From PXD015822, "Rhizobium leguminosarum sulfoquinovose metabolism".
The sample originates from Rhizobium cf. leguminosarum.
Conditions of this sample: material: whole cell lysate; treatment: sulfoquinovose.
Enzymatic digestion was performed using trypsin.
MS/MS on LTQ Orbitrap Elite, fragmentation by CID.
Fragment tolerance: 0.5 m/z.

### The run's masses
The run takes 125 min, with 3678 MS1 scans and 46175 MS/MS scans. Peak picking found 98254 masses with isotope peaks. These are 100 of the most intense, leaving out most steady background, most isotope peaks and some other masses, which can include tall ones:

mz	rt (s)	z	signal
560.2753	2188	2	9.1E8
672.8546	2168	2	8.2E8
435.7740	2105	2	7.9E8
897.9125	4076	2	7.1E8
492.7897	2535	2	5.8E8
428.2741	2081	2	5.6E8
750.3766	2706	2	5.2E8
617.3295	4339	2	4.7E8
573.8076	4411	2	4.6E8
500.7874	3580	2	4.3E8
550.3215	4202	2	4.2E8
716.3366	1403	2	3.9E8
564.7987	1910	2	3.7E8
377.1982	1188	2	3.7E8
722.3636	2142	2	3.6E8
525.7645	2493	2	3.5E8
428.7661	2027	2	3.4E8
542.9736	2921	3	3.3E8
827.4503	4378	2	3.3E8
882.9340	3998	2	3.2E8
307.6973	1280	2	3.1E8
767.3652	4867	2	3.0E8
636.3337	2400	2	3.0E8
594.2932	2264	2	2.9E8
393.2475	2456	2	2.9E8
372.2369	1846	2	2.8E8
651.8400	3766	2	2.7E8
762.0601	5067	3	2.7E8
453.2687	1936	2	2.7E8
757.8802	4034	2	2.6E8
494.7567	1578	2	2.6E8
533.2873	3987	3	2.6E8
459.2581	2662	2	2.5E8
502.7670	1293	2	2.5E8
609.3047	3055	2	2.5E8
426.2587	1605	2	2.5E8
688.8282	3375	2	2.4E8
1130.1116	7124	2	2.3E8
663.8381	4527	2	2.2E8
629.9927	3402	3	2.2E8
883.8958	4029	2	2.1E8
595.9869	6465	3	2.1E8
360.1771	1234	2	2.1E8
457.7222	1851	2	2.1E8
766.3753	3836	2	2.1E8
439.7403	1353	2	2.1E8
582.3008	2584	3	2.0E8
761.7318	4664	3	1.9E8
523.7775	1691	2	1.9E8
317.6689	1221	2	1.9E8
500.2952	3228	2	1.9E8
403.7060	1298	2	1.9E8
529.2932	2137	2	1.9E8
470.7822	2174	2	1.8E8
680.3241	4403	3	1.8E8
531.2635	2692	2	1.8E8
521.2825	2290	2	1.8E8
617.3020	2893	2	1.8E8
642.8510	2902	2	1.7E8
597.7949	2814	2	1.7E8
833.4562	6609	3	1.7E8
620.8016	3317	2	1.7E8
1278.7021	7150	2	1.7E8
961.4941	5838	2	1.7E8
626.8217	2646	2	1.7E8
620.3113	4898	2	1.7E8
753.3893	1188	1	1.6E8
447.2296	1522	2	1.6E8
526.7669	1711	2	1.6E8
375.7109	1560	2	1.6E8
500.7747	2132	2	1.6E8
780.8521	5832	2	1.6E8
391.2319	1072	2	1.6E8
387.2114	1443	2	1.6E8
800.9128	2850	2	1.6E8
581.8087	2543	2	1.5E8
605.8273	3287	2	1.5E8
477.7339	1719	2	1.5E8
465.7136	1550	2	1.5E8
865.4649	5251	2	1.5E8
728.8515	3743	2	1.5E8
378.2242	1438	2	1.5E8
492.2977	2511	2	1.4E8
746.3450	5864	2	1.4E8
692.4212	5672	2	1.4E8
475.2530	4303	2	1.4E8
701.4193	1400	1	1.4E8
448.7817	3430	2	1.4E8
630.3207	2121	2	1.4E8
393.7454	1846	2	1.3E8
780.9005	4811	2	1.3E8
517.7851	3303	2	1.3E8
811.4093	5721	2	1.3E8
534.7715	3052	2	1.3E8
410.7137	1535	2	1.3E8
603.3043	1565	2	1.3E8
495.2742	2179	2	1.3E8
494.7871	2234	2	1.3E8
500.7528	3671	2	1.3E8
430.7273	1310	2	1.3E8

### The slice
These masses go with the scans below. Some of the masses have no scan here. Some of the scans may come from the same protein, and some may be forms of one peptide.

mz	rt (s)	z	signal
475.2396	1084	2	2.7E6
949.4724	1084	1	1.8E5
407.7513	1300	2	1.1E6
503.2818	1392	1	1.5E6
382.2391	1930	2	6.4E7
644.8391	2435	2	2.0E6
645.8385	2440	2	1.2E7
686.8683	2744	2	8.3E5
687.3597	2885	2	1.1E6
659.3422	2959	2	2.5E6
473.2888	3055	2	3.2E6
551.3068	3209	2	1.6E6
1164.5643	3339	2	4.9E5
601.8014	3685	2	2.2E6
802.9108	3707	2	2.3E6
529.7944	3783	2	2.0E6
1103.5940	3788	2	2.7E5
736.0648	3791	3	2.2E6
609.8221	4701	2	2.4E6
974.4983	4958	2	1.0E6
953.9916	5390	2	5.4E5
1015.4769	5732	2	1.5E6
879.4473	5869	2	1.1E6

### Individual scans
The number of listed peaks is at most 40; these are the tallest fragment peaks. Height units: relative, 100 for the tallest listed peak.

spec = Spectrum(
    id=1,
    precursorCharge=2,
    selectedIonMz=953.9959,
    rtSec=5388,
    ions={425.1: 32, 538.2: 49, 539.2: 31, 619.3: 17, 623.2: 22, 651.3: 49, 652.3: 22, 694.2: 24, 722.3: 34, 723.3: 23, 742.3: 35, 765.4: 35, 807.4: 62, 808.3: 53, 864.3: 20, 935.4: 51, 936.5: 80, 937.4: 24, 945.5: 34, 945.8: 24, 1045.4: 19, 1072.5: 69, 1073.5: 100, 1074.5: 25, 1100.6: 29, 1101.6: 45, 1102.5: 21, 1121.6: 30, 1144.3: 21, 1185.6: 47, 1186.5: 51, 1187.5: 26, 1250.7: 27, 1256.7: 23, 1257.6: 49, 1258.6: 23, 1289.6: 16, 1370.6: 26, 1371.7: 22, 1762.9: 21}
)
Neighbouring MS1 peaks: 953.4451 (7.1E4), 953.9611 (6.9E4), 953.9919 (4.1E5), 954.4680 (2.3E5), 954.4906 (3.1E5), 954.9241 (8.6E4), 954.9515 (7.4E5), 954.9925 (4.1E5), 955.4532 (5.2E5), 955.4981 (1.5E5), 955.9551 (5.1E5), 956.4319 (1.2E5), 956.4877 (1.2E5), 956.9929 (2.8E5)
Marked peaks:
y6: 619.3
y8: 807.4
y9: 935.4
y10: 1072.5
y11: 1185.6
y12: 1256.7
y14^2+: 742.3
b4: 425.1
b5: 538.2
b6: 651.3
b7: 722.3
b10: 1100.6
a6: 623.2
p-NH3^2+: 945.8
b6 isotope: 652.3
Sequence: (pyro)-QIAEILALHQGMTGQSAR (0.90)
From: ABC transporter ATP-binding protein (HLI17_07555, A0A7Y2W4J5, Rhizobium laguerreae)

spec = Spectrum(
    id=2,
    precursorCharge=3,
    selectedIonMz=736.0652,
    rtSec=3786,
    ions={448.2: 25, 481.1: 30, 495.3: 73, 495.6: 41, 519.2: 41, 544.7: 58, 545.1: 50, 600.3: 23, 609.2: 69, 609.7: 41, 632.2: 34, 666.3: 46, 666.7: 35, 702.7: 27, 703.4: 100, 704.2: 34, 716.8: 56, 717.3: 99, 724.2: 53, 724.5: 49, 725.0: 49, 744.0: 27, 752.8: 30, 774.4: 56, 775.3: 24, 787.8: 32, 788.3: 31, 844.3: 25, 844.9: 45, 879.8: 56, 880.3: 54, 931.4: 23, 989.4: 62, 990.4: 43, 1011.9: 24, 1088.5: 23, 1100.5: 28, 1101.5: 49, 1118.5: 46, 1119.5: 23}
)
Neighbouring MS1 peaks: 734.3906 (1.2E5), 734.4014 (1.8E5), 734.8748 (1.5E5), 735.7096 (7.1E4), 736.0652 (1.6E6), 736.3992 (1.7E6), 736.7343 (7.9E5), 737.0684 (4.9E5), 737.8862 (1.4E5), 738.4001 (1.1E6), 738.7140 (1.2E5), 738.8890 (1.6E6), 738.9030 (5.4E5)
Marked peaks:
y4: 448.2
y5: 519.2
y6: 632.2
y7: 703.4
y8: 774.4
y11: 1118.5
y20^2+: 1011.9
b11: 1088.5
b11^2+: 544.7
b13^2+: 666.3
b14^2+: 717.3
b15^2+: 752.8
b16^2+: 787.8
b17^2+: 844.9
b18^2+: 879.8
y11-H2O: 1100.5
b10^2+ or y10^2+: 495.3
b12-H2O^2+ or y12-H2O^2+: 600.3
b12^2+ or y12^2+: 609.2
y10 or b10: 989.4
y7 isotope: 704.2
y8 isotope: 775.3
y11 isotope: 1119.5
Sequence: ALAPHSGQQVVENTAAIATSLK (0.90)
From: Hydrolase (ELI03_22845, A0A3S4AKH1, Rhizobium leguminosarum)

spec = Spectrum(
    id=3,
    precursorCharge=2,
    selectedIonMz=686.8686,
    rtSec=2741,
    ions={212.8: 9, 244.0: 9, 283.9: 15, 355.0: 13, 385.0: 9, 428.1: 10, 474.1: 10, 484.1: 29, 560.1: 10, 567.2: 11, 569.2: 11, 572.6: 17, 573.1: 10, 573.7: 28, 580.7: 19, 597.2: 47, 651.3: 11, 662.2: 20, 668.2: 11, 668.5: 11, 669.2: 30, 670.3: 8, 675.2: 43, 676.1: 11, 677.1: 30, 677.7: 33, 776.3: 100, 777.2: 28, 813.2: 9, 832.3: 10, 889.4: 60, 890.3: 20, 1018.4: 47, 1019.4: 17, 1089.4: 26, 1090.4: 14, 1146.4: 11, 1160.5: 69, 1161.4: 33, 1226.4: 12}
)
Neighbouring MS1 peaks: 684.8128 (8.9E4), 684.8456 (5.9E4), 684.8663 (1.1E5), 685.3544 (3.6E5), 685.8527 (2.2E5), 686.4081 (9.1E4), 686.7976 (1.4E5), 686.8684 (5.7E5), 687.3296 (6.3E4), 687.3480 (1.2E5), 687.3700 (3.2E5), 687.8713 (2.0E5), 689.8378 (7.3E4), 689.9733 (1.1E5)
Marked peaks:
y5: 560.1
y6: 675.2
y7: 776.3
y8: 889.4
y9: 1018.4
y10: 1089.4
y11: 1160.5
y11^2+: 580.7
b3: 283.9
b4: 355.0
b5: 484.1
b6: 597.2
b8: 813.2
b12: 1226.4
y4-H2O: 428.1
p-H2O^2+: 677.7
y6 isotope: 676.1
y7 isotope: 777.2
y8 isotope: 890.3
y9 isotope: 1019.4
y10 isotope: 1090.4
y11 isotope: 1161.4
Sequence: IVAAEITDNGEIK (0.99)
From: 2-isopropylmalate synthase (leuA, A0A7Y2R6L4, Rhizobium laguerreae)

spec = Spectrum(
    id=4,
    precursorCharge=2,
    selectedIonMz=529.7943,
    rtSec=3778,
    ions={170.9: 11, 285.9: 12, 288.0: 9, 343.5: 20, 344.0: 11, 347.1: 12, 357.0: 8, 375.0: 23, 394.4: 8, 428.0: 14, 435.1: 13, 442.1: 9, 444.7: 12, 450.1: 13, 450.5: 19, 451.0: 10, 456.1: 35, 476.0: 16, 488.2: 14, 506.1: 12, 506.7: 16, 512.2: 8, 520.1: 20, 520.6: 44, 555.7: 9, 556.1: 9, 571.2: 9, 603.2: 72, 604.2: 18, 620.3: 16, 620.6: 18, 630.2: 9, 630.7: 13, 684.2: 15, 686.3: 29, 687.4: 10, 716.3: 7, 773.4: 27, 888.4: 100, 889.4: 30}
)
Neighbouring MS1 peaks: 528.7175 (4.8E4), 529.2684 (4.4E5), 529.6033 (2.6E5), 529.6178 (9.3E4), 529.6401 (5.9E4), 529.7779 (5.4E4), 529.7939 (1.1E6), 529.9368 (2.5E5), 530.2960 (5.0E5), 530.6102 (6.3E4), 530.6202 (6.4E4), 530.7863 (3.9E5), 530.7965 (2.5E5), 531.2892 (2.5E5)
Marked peaks:
y2: 288.0
y3: 375.0
y4: 488.2
y5: 603.2
y6: 716.3
y7: 773.4
y8: 888.4
y8^2+: 444.7
b2: 170.9
b3: 285.9
b5: 456.1
b6: 571.2
b7: 684.2
y3-H2O: 357.0
p-H2O^2+: 520.6
y5 isotope: 604.2
y8 isotope: 889.4
Sequence: AVDGIDLSLR (0.99)
From: ABC transporter ATP-binding protein (HLI17_07555, A0A7Y2W4J5, Rhizobium laguerreae)

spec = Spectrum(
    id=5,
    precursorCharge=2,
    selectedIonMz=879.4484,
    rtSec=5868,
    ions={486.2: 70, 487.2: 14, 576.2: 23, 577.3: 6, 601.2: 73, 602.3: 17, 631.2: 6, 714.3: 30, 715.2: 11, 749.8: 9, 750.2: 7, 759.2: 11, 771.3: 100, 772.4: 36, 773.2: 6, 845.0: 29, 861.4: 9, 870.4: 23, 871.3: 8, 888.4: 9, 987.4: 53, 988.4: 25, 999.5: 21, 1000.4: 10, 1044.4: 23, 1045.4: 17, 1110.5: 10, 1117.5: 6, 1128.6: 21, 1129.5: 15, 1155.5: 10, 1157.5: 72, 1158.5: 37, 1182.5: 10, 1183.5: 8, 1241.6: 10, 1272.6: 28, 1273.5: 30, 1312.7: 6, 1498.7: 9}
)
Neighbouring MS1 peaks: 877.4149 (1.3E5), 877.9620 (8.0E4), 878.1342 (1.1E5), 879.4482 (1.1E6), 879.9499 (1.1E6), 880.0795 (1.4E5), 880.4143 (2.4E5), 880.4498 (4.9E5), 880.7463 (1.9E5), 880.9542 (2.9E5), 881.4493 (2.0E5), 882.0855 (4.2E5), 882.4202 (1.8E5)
Marked peaks:
y4: 486.2
y5: 601.2
y6: 714.3
y7: 771.3
y8: 870.4
y9: 999.5
y10: 1128.6
y11: 1241.6
y12: 1312.7
y13: 1498.7
y13^2+: 749.8
b6: 759.2
b7: 888.4
b8: 987.4
b9: 1044.4
b10: 1157.5
b11: 1272.6
y10-H2O: 1110.5
y4 isotope: 487.2
y6 isotope: 715.2
y7 isotope: 772.4
y8 isotope: 871.3
b8 isotope: 988.4
y9 isotope: 1000.4
b9 isotope: 1045.4
y10 isotope: 1129.5
b10 isotope: 1158.5
Sequence: VC(cam)WALEEVGLDPLTR (0.99)
From: ABC transporter ATP-binding protein (HLI17_07555, A0A7Y2W4J5, Rhizobium laguerreae)

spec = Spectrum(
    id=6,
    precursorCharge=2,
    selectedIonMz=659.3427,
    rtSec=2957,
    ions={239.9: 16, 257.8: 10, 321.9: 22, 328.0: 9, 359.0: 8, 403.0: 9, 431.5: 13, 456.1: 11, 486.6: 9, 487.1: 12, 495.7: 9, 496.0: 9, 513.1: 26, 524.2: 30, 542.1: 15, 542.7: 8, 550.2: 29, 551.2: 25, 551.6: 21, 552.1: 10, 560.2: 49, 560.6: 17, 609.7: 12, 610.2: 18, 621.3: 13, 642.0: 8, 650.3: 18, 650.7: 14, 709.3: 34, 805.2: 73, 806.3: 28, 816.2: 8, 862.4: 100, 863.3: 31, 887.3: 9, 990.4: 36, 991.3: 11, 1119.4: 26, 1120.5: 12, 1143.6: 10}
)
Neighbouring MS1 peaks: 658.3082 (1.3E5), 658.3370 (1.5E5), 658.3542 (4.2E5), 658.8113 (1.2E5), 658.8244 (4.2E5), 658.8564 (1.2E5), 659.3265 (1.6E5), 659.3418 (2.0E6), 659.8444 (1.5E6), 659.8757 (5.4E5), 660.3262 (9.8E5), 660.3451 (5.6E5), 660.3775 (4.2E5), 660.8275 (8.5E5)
Marked peaks:
y2: 321.9
y4: 550.2
y5: 621.3
y7: 805.2
y8: 862.4
y8^2+: 431.5
y9: 990.4
y9^2+: 495.7
y10: 1119.4
y10^2+: 560.2
y11^2+: 609.7
b3: 328.0
b4: 456.1
b5: 513.1
b6: 610.2
b11: 1143.6
b5-NH3: 496.0
p-H2O^2+: 650.3
y7 isotope: 806.3
y8 isotope: 863.3
y9 isotope: 991.3
y10 isotope: 1120.5
Sequence: VVEQGPSADIFR (0.99)
From: ABC transporter ATP-binding protein (HLI17_07555, A0A7Y2W4J5, Rhizobium laguerreae)

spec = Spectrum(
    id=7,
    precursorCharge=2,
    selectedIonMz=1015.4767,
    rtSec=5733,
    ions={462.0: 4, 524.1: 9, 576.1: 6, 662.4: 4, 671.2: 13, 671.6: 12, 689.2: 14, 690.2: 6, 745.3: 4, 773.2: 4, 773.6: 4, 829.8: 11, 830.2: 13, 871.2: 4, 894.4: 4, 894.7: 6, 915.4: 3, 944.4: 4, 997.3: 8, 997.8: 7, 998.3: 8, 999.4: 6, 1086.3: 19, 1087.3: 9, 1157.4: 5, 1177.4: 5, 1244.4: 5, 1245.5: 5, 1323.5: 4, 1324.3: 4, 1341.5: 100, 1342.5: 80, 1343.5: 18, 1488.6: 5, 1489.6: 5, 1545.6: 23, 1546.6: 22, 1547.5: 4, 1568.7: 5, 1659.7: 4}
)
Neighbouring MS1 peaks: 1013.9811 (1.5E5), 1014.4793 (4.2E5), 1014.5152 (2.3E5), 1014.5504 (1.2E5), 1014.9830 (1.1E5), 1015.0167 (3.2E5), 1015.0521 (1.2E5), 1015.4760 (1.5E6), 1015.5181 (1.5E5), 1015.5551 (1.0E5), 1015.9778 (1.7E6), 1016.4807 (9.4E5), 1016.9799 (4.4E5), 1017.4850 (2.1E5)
Marked peaks:
y7: 871.2
y8: 999.4
y9: 1086.3
y10: 1157.4
y11: 1244.4
y12: 1341.5
y12^2+: 671.6
y13: 1488.6
y13^2+: 745.3
y14: 1545.6
y14^2+: 773.2
y15^2+: 830.2
y16^2+: 894.4
b6: 689.2
b9: 944.4
y12-H2O: 1323.5
y12-H2O^2+: 662.4
b5-H2O: 524.1
b6-H2O: 671.2
b6 isotope: 690.2
y9 isotope: 1087.3
y11 isotope: 1245.5
y12 isotope: 1342.5
y13 isotope: 1489.6
y14 isotope: 1546.6
Sequence: EIEIGFPSASQTDFDFAR (0.99)
From: 2-isopropylmalate synthase (leuA, A0A7Y2R6L4, Rhizobium laguerreae)

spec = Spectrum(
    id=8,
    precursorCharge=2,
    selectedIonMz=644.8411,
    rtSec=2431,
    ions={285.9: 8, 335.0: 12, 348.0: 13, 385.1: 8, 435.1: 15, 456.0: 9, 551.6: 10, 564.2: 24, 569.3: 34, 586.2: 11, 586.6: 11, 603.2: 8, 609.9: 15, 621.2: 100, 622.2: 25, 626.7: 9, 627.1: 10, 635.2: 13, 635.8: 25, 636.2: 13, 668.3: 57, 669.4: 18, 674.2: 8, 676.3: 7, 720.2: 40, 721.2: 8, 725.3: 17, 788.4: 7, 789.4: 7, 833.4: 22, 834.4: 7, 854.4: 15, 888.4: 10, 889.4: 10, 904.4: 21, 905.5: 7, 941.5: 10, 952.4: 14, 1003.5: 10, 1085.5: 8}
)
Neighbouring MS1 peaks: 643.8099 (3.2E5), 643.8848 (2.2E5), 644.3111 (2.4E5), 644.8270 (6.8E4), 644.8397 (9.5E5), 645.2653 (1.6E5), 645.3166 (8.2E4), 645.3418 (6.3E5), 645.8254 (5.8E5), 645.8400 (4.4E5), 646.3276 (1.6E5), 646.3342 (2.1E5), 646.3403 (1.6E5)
Marked peaks:
y4: 348.0
y5: 435.1
y6: 564.2
y7: 621.2
y8: 720.2
y9: 833.4
y10: 904.4
y11: 1003.5
y12^2+: 551.6
b3: 285.9
b4: 385.1
b5: 456.0
b6: 569.3
b7: 668.3
b8: 725.3
b9: 854.4
b10: 941.5
y7-H2O: 603.2
p-H2O^2+: 635.8
y7 isotope: 622.2
b7 isotope: 669.4
y8 isotope: 721.2
y9 isotope: 834.4
y10 isotope: 905.5
Sequence: GEVVALVGESGSGK (0.99)
From: ABC transporter ATP-binding protein (HLI17_07555, A0A7Y2W4J5, Rhizobium laguerreae)

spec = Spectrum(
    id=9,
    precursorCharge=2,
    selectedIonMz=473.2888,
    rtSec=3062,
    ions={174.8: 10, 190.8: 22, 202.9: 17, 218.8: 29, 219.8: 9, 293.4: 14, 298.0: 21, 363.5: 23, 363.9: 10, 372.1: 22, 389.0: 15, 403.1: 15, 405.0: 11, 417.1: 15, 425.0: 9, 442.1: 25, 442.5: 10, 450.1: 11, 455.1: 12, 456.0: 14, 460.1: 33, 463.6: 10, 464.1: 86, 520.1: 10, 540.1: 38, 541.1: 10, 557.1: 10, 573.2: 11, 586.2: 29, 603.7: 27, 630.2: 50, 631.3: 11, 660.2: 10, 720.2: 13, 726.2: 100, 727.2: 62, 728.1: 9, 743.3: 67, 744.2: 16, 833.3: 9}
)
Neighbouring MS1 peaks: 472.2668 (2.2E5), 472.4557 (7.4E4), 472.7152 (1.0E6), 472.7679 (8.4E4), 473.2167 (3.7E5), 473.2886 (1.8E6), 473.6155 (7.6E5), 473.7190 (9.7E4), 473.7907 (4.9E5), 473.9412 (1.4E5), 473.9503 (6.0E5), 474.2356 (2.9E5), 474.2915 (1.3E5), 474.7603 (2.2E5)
Marked peaks:
y3: 389.0
y4: 460.1
y5: 573.2
y6: 630.2
y7: 743.3
b2: 202.9
b6: 557.1
y4-H2O: 442.1
b3-H2O: 298.0
y1 or a2: 174.8
y3-NH3 or y7^2+: 372.1
p-H2O^2+: 464.1
y6 isotope: 631.3
y7 isotope: 744.2
Sequence: TTLGLALTR (0.99)
From: ABC transporter ATP-binding protein (HLI17_07555, A0A7Y2W4J5, Rhizobium laguerreae)

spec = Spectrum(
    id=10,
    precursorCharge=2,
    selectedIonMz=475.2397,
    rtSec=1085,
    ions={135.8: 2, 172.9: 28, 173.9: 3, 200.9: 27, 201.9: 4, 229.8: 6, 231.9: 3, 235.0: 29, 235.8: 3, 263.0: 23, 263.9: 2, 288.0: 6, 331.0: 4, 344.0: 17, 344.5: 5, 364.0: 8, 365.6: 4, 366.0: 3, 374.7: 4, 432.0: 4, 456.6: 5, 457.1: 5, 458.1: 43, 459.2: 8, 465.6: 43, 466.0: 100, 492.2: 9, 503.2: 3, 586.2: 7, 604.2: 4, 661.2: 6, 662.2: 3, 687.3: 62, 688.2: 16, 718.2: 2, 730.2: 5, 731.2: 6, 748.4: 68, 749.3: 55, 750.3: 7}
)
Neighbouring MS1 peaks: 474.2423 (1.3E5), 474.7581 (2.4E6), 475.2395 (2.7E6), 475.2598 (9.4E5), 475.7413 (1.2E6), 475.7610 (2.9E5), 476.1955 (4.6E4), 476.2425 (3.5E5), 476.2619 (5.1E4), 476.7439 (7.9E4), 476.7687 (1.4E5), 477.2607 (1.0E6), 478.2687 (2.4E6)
Marked peaks:
y2: 231.9
y4: 458.1
y5: 586.2
y6: 687.3
b2: 263.0
b3: 364.0
b4: 492.2
b6: 718.2
a2: 235.0
y3-NH3 or y6^2+: 344.0
p-H2O^2+: 466.0
y4 isotope: 459.2
y6 isotope: 688.2
Sequence: YVTQPEGR (0.90)
From: 2-isopropylmalate synthase (leuA, A0A7Y2R6L4, Rhizobium laguerreae)

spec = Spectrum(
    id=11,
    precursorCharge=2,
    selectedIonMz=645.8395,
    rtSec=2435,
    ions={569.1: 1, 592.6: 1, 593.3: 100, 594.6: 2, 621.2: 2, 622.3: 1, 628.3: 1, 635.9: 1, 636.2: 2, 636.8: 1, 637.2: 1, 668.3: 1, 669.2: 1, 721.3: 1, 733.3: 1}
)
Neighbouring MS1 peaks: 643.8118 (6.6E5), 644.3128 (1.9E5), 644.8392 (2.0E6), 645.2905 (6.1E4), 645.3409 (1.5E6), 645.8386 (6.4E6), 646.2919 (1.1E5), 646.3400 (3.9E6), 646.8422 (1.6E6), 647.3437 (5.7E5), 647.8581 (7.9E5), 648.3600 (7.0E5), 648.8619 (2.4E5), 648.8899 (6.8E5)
Marked peaks: none made
Sequence: unassigned

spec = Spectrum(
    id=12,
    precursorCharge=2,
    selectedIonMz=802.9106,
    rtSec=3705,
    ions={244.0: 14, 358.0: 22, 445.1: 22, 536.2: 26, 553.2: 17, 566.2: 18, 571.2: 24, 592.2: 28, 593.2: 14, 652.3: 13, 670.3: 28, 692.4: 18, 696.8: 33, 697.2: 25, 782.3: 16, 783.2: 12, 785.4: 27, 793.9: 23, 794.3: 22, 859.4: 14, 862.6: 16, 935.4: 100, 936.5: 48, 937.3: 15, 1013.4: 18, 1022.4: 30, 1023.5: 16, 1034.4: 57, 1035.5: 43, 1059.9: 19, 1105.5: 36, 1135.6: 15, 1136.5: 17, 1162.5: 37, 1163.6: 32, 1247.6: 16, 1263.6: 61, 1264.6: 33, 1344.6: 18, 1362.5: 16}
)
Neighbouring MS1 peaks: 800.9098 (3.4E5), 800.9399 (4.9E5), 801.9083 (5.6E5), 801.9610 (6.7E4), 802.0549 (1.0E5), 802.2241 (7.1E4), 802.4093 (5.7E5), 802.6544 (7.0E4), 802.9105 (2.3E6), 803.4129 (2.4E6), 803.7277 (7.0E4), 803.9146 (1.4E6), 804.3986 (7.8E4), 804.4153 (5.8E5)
Marked peaks:
y2: 244.0
y3: 358.0
y4: 445.1
y5: 592.2
y8: 935.4
y9: 1034.4
y10: 1105.5
y11: 1162.5
y12: 1263.6
y13^2+: 696.8
b6: 571.2
b7: 670.3
b10: 1013.4
b12: 1247.6
b6-H2O: 553.2
b7-H2O: 652.3
b13-NH3: 1344.6
p-H2O^2+: 793.9
y5 isotope: 593.2
y8 isotope: 936.5
y9 isotope: 1035.5
y11 isotope: 1163.6
y12 isotope: 1264.6
Sequence: IVETGAVEDVFSNPK (0.99)
From: ABC transporter ATP-binding protein (HLI17_07555, A0A7Y2W4J5, Rhizobium laguerreae)

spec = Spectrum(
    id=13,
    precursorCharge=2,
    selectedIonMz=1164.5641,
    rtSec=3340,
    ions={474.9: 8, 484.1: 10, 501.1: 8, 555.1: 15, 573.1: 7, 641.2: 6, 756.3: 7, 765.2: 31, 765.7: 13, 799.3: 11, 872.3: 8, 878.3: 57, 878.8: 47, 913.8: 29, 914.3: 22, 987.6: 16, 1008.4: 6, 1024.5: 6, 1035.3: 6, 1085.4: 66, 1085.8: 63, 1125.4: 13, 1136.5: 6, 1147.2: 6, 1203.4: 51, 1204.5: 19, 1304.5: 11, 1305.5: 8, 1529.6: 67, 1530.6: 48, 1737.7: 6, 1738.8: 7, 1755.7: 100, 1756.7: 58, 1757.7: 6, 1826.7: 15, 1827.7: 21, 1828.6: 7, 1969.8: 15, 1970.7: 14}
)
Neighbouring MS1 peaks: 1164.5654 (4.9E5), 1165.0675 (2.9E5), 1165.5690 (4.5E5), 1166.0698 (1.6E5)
Marked peaks: none made
Sequence: not identified

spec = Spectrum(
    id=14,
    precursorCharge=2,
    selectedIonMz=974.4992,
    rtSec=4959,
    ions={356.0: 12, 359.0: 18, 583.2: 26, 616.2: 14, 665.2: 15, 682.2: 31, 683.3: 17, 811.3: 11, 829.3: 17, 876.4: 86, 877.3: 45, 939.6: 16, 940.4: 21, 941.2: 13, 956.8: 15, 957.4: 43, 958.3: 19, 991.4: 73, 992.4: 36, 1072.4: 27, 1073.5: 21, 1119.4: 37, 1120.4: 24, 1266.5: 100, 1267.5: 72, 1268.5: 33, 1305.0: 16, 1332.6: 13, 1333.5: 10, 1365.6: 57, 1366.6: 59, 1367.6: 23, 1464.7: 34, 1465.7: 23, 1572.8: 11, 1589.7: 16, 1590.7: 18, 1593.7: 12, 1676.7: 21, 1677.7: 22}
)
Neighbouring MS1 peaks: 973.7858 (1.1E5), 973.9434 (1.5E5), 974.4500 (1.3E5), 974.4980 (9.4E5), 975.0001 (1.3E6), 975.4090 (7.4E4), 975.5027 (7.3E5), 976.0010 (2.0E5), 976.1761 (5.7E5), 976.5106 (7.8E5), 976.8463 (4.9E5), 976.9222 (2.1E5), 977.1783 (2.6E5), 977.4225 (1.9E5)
Marked peaks:
y3: 359.0
y6: 616.2
y8: 876.4
y9: 991.4
y10: 1119.4
y11: 1266.5
y12: 1365.6
y13: 1464.7
b3: 356.0
b5: 583.2
b6: 682.2
b7: 829.3
b8: 957.4
b9: 1072.4
b11: 1332.6
b14: 1589.7
b15: 1676.7
b6-NH3: 665.2
b7-H2O: 811.3
b8-NH3: 940.4
b14-NH3: 1572.8
y8 isotope: 877.3
b8 isotope: 958.3
y9 isotope: 992.4
b9 isotope: 1073.5
y10 isotope: 1120.4
y11 isotope: 1267.5
b11 isotope: 1333.5
y12 isotope: 1366.6
y13 isotope: 1465.7
b14 isotope: 1590.7
b15 isotope: 1677.7
Sequence: NQLQVVFQDPYGSLSPR (0.99)
From: ABC transporter ATP-binding protein (HLI17_07555, A0A7Y2W4J5, Rhizobium laguerreae)

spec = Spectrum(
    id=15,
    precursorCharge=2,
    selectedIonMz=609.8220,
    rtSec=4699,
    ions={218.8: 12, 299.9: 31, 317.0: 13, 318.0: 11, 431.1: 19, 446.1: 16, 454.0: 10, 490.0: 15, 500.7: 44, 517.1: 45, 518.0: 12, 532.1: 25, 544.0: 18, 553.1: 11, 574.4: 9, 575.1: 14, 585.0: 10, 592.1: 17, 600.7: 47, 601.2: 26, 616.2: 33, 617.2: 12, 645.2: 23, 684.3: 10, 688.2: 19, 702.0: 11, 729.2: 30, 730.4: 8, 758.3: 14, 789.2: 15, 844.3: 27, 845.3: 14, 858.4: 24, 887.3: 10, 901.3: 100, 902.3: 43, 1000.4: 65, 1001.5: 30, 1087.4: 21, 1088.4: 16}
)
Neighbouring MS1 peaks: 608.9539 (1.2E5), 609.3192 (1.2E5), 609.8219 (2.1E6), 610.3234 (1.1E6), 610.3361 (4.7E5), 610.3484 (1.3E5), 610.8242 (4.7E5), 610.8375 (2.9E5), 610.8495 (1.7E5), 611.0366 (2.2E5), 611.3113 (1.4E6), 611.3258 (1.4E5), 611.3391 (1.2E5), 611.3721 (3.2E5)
Marked peaks:
y3: 317.0
y4: 446.1
y5: 517.1
y6: 616.2
y7: 729.2
y8: 844.3
y9: 901.3
y10: 1000.4
y10^2+: 500.7
y11: 1087.4
b3: 318.0
b5: 490.0
b3-H2O: 299.9
a6: 575.1
p-H2O^2+: 600.7
y5 isotope: 518.0
y6 isotope: 617.2
y7 isotope: 730.4
y8 isotope: 845.3
y10 isotope: 1001.5
y11 isotope: 1088.4
Sequence: MSVGDIVAEGLK (0.99)
From: ABC transporter ATP-binding protein (HLI17_07555, A0A7Y2W4J5, Rhizobium laguerreae)

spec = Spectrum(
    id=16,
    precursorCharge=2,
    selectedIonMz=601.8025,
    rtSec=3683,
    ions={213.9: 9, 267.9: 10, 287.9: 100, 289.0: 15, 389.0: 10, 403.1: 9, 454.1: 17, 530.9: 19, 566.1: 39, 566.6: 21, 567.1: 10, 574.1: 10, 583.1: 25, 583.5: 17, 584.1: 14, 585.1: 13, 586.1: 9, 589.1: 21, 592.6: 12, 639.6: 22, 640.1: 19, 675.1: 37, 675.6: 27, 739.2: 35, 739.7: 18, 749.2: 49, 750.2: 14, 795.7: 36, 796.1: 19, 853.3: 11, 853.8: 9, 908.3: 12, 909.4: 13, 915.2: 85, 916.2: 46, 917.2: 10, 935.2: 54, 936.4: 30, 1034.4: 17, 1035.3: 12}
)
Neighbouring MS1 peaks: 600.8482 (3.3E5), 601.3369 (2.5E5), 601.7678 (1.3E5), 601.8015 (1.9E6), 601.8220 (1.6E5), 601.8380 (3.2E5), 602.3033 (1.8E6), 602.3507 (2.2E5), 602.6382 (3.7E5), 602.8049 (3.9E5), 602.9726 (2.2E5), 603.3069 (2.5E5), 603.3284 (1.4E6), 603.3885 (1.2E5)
Marked peaks:
y2: 287.9
y3: 403.1
y5: 589.1
y6: 749.2
y7: 935.2
y8: 1034.4
y9^2+: 566.1
b3: 267.9
b4: 454.1
b8: 915.2
p-H2O^2+: 592.6
y6 isotope: 750.2
b8 isotope: 916.2
y7 isotope: 936.4
y8 isotope: 1035.3
Sequence: APVWC(cam)SVDLR (0.99)
From: 2-isopropylmalate synthase (leuA, A0A7Y2R6L4, Rhizobium laguerreae)

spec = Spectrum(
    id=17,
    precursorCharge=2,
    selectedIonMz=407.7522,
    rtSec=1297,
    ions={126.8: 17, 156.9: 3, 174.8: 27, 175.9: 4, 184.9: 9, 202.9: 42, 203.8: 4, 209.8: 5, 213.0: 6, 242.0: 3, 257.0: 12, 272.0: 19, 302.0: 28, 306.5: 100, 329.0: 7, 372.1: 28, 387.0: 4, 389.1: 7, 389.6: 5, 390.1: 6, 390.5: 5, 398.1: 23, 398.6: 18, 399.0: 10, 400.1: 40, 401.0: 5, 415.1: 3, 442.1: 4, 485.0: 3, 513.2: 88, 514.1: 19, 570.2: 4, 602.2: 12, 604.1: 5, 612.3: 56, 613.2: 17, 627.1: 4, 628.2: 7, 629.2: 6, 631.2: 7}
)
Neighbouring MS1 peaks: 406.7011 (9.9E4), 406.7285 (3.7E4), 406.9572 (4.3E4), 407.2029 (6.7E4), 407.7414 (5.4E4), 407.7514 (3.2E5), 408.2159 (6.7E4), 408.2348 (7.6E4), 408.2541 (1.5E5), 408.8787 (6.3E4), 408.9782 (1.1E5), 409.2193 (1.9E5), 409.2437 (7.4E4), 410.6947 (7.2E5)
Marked peaks:
y2: 272.0
y3: 400.1
y4: 513.2
y4^2+: 257.0
y5: 612.3
y5^2+: 306.5
y6^2+: 372.1
b2: 202.9
b3: 302.0
b4: 415.1
y1-H2O: 156.9
b2-H2O: 184.9
a2 or y1: 174.8
p-H2O^2+: 398.6
y3 isotope: 401.0
y4 isotope: 514.1
y5 isotope: 613.2
Sequence: AMVLKPR (0.99)
From: ABC transporter ATP-binding protein (HLI17_07555, A0A7Y2W4J5, Rhizobium laguerreae)

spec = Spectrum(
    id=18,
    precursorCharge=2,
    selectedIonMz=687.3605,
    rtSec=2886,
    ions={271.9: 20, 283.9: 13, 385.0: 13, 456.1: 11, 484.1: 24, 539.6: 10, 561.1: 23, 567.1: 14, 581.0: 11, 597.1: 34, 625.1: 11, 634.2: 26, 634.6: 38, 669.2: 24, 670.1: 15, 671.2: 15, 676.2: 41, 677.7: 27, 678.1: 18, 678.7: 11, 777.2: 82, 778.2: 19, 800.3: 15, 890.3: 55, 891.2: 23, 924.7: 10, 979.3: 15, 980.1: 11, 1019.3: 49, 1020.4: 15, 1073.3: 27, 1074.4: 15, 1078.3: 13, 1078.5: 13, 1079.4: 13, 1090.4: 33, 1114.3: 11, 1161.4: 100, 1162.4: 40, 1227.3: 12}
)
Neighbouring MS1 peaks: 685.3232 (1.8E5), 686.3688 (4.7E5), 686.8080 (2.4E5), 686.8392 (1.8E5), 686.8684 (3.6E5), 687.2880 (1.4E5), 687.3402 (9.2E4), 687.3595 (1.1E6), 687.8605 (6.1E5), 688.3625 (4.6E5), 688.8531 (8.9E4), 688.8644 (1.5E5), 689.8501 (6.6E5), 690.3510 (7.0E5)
Marked peaks:
y5: 561.1
y6: 676.2
y7: 777.2
y8: 890.3
y9: 1019.3
y10: 1090.4
y11: 1161.4
b5: 484.1
b6: 597.1
b11: 1114.3
y10-NH3: 1073.3
a5: 456.1
p-H2O^2+: 678.1
y7 isotope: 778.2
y8 isotope: 891.2
y9 isotope: 1020.4
y10-NH3 isotope: 1074.4
y11 isotope: 1162.4
Sequence: IVAAEITDN(deam)GEIK (0.90)
From: 2-isopropylmalate synthase (leuA, A0A7Y2R6L4, Rhizobium laguerreae)

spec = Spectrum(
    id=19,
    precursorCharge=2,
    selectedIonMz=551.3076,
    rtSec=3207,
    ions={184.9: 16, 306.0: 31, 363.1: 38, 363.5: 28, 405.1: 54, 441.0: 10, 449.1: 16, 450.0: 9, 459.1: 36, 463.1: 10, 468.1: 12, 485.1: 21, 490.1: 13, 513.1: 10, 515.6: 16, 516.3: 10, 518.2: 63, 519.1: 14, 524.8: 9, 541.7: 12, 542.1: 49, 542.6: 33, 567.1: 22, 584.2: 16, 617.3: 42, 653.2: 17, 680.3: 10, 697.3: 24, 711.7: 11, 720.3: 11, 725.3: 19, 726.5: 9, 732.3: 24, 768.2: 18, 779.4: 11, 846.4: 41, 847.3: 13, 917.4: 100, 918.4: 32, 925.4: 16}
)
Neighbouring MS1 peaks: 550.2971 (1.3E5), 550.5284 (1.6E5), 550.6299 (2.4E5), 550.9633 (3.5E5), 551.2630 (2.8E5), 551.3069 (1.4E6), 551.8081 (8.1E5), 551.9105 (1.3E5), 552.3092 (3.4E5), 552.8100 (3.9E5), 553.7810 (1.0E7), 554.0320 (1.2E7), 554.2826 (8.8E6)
Marked peaks:
y2: 306.0
y3: 405.1
y4: 518.2
y5: 617.3
y6: 732.3
y7: 846.4
y8: 917.4
y8^2+: 459.1
y9^2+: 515.6
b2: 184.9
b5: 485.1
b6: 584.2
b7: 697.3
b5-NH3: 468.1
b6-NH3: 567.1
b7-NH3: 680.3
b8-NH3: 779.4
p-H2O^2+: 542.1
y4 isotope: 519.1
y7 isotope: 847.3
y8 isotope: 918.4
Sequence: ALANDVIVMR (0.99)
From: ABC transporter ATP-binding protein (HLI17_07555, A0A7Y2W4J5, Rhizobium laguerreae)

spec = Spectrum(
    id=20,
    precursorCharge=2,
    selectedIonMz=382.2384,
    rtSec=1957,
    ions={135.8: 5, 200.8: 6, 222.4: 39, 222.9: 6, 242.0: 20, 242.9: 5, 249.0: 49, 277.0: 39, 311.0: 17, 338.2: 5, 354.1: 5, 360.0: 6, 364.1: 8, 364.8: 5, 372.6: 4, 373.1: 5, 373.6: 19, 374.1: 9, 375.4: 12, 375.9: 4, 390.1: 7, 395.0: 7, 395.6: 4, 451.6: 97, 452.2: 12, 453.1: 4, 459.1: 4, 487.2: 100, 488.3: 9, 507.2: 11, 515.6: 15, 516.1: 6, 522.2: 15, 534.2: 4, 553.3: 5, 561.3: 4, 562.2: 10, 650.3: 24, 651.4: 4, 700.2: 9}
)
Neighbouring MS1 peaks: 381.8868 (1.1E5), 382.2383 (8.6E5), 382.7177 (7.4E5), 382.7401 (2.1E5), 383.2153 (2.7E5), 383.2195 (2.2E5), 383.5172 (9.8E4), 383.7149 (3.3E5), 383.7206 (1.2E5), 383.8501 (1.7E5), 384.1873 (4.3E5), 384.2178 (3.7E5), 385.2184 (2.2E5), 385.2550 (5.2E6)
Marked peaks: none made
Sequence: none found

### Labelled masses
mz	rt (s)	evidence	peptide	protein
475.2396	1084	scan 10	YVTQPEGR	leuA
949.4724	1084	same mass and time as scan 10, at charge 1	YVTQPEGR	leuA
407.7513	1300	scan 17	AMVLKPR	ABC transporter ATP-binding protein (A0A7Y2W4J5)
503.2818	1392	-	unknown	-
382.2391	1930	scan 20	unknown	-
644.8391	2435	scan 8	GEVVALVGESGSGK	ABC transporter ATP-binding protein (A0A7Y2W4J5)
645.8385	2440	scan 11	unknown	-
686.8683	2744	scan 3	IVAAEITDNGEIK	leuA
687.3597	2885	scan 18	IVAAEITDN(deam)GEIK	leuA
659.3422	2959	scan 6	VVEQGPSADIFR	ABC transporter ATP-binding protein (A0A7Y2W4J5)
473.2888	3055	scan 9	TTLGLALTR	ABC transporter ATP-binding protein (A0A7Y2W4J5)
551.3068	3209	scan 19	ALANDVIVMR	ABC transporter ATP-binding protein (A0A7Y2W4J5)
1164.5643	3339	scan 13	unknown	-
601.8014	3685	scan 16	APVWC(cam)SVDLR	leuA
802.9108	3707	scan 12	IVETGAVEDVFSNPK	ABC transporter ATP-binding protein (A0A7Y2W4J5)
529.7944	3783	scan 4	AVDGIDLSLR	ABC transporter ATP-binding protein (A0A7Y2W4J5)
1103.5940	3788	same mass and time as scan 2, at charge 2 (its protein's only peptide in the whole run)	ALAPHSGQQVVENTAAIATSLK	Hydrolase (A0A3S4AKH1) (rests on one peptide)
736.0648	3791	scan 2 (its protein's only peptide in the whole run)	ALAPHSGQQVVENTAAIATSLK	Hydrolase (A0A3S4AKH1) (rests on one peptide)
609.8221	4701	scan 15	MSVGDIVAEGLK	ABC transporter ATP-binding protein (A0A7Y2W4J5)
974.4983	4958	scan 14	NQLQVVFQDPYGSLSPR	ABC transporter ATP-binding protein (A0A7Y2W4J5)
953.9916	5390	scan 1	(pyro)-QIAEILALHQGMTGQSAR	ABC transporter ATP-binding protein (A0A7Y2W4J5)
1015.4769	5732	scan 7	EIEIGFPSASQTDFDFAR	leuA
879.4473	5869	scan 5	VC(cam)WALEEVGLDPLTR	ABC transporter ATP-binding protein (A0A7Y2W4J5)

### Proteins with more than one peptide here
- Scans 1, 4, 5, 6, 8, 9, 12, 14, 15, 17 and 19: 11 peptides of ABC transporter ATP-binding protein (HLI17_07555, A0A7Y2W4J5, Rhizobium laguerreae). These scans cover residues 38-51, 117-134, 238-252, 304-313, 329-337, 365-393, 408-422, 442-448, 494-503 and 507-518 of its 545 residues.
- Scans 3, 7, 10, 16 and 18: 4 peptides of 2-isopropylmalate synthase (leuA, A0A7Y2R6L4, Rhizobium laguerreae). These scans cover residues 52-61, 90-107, 457-464 and 483-495 of its 583 residues.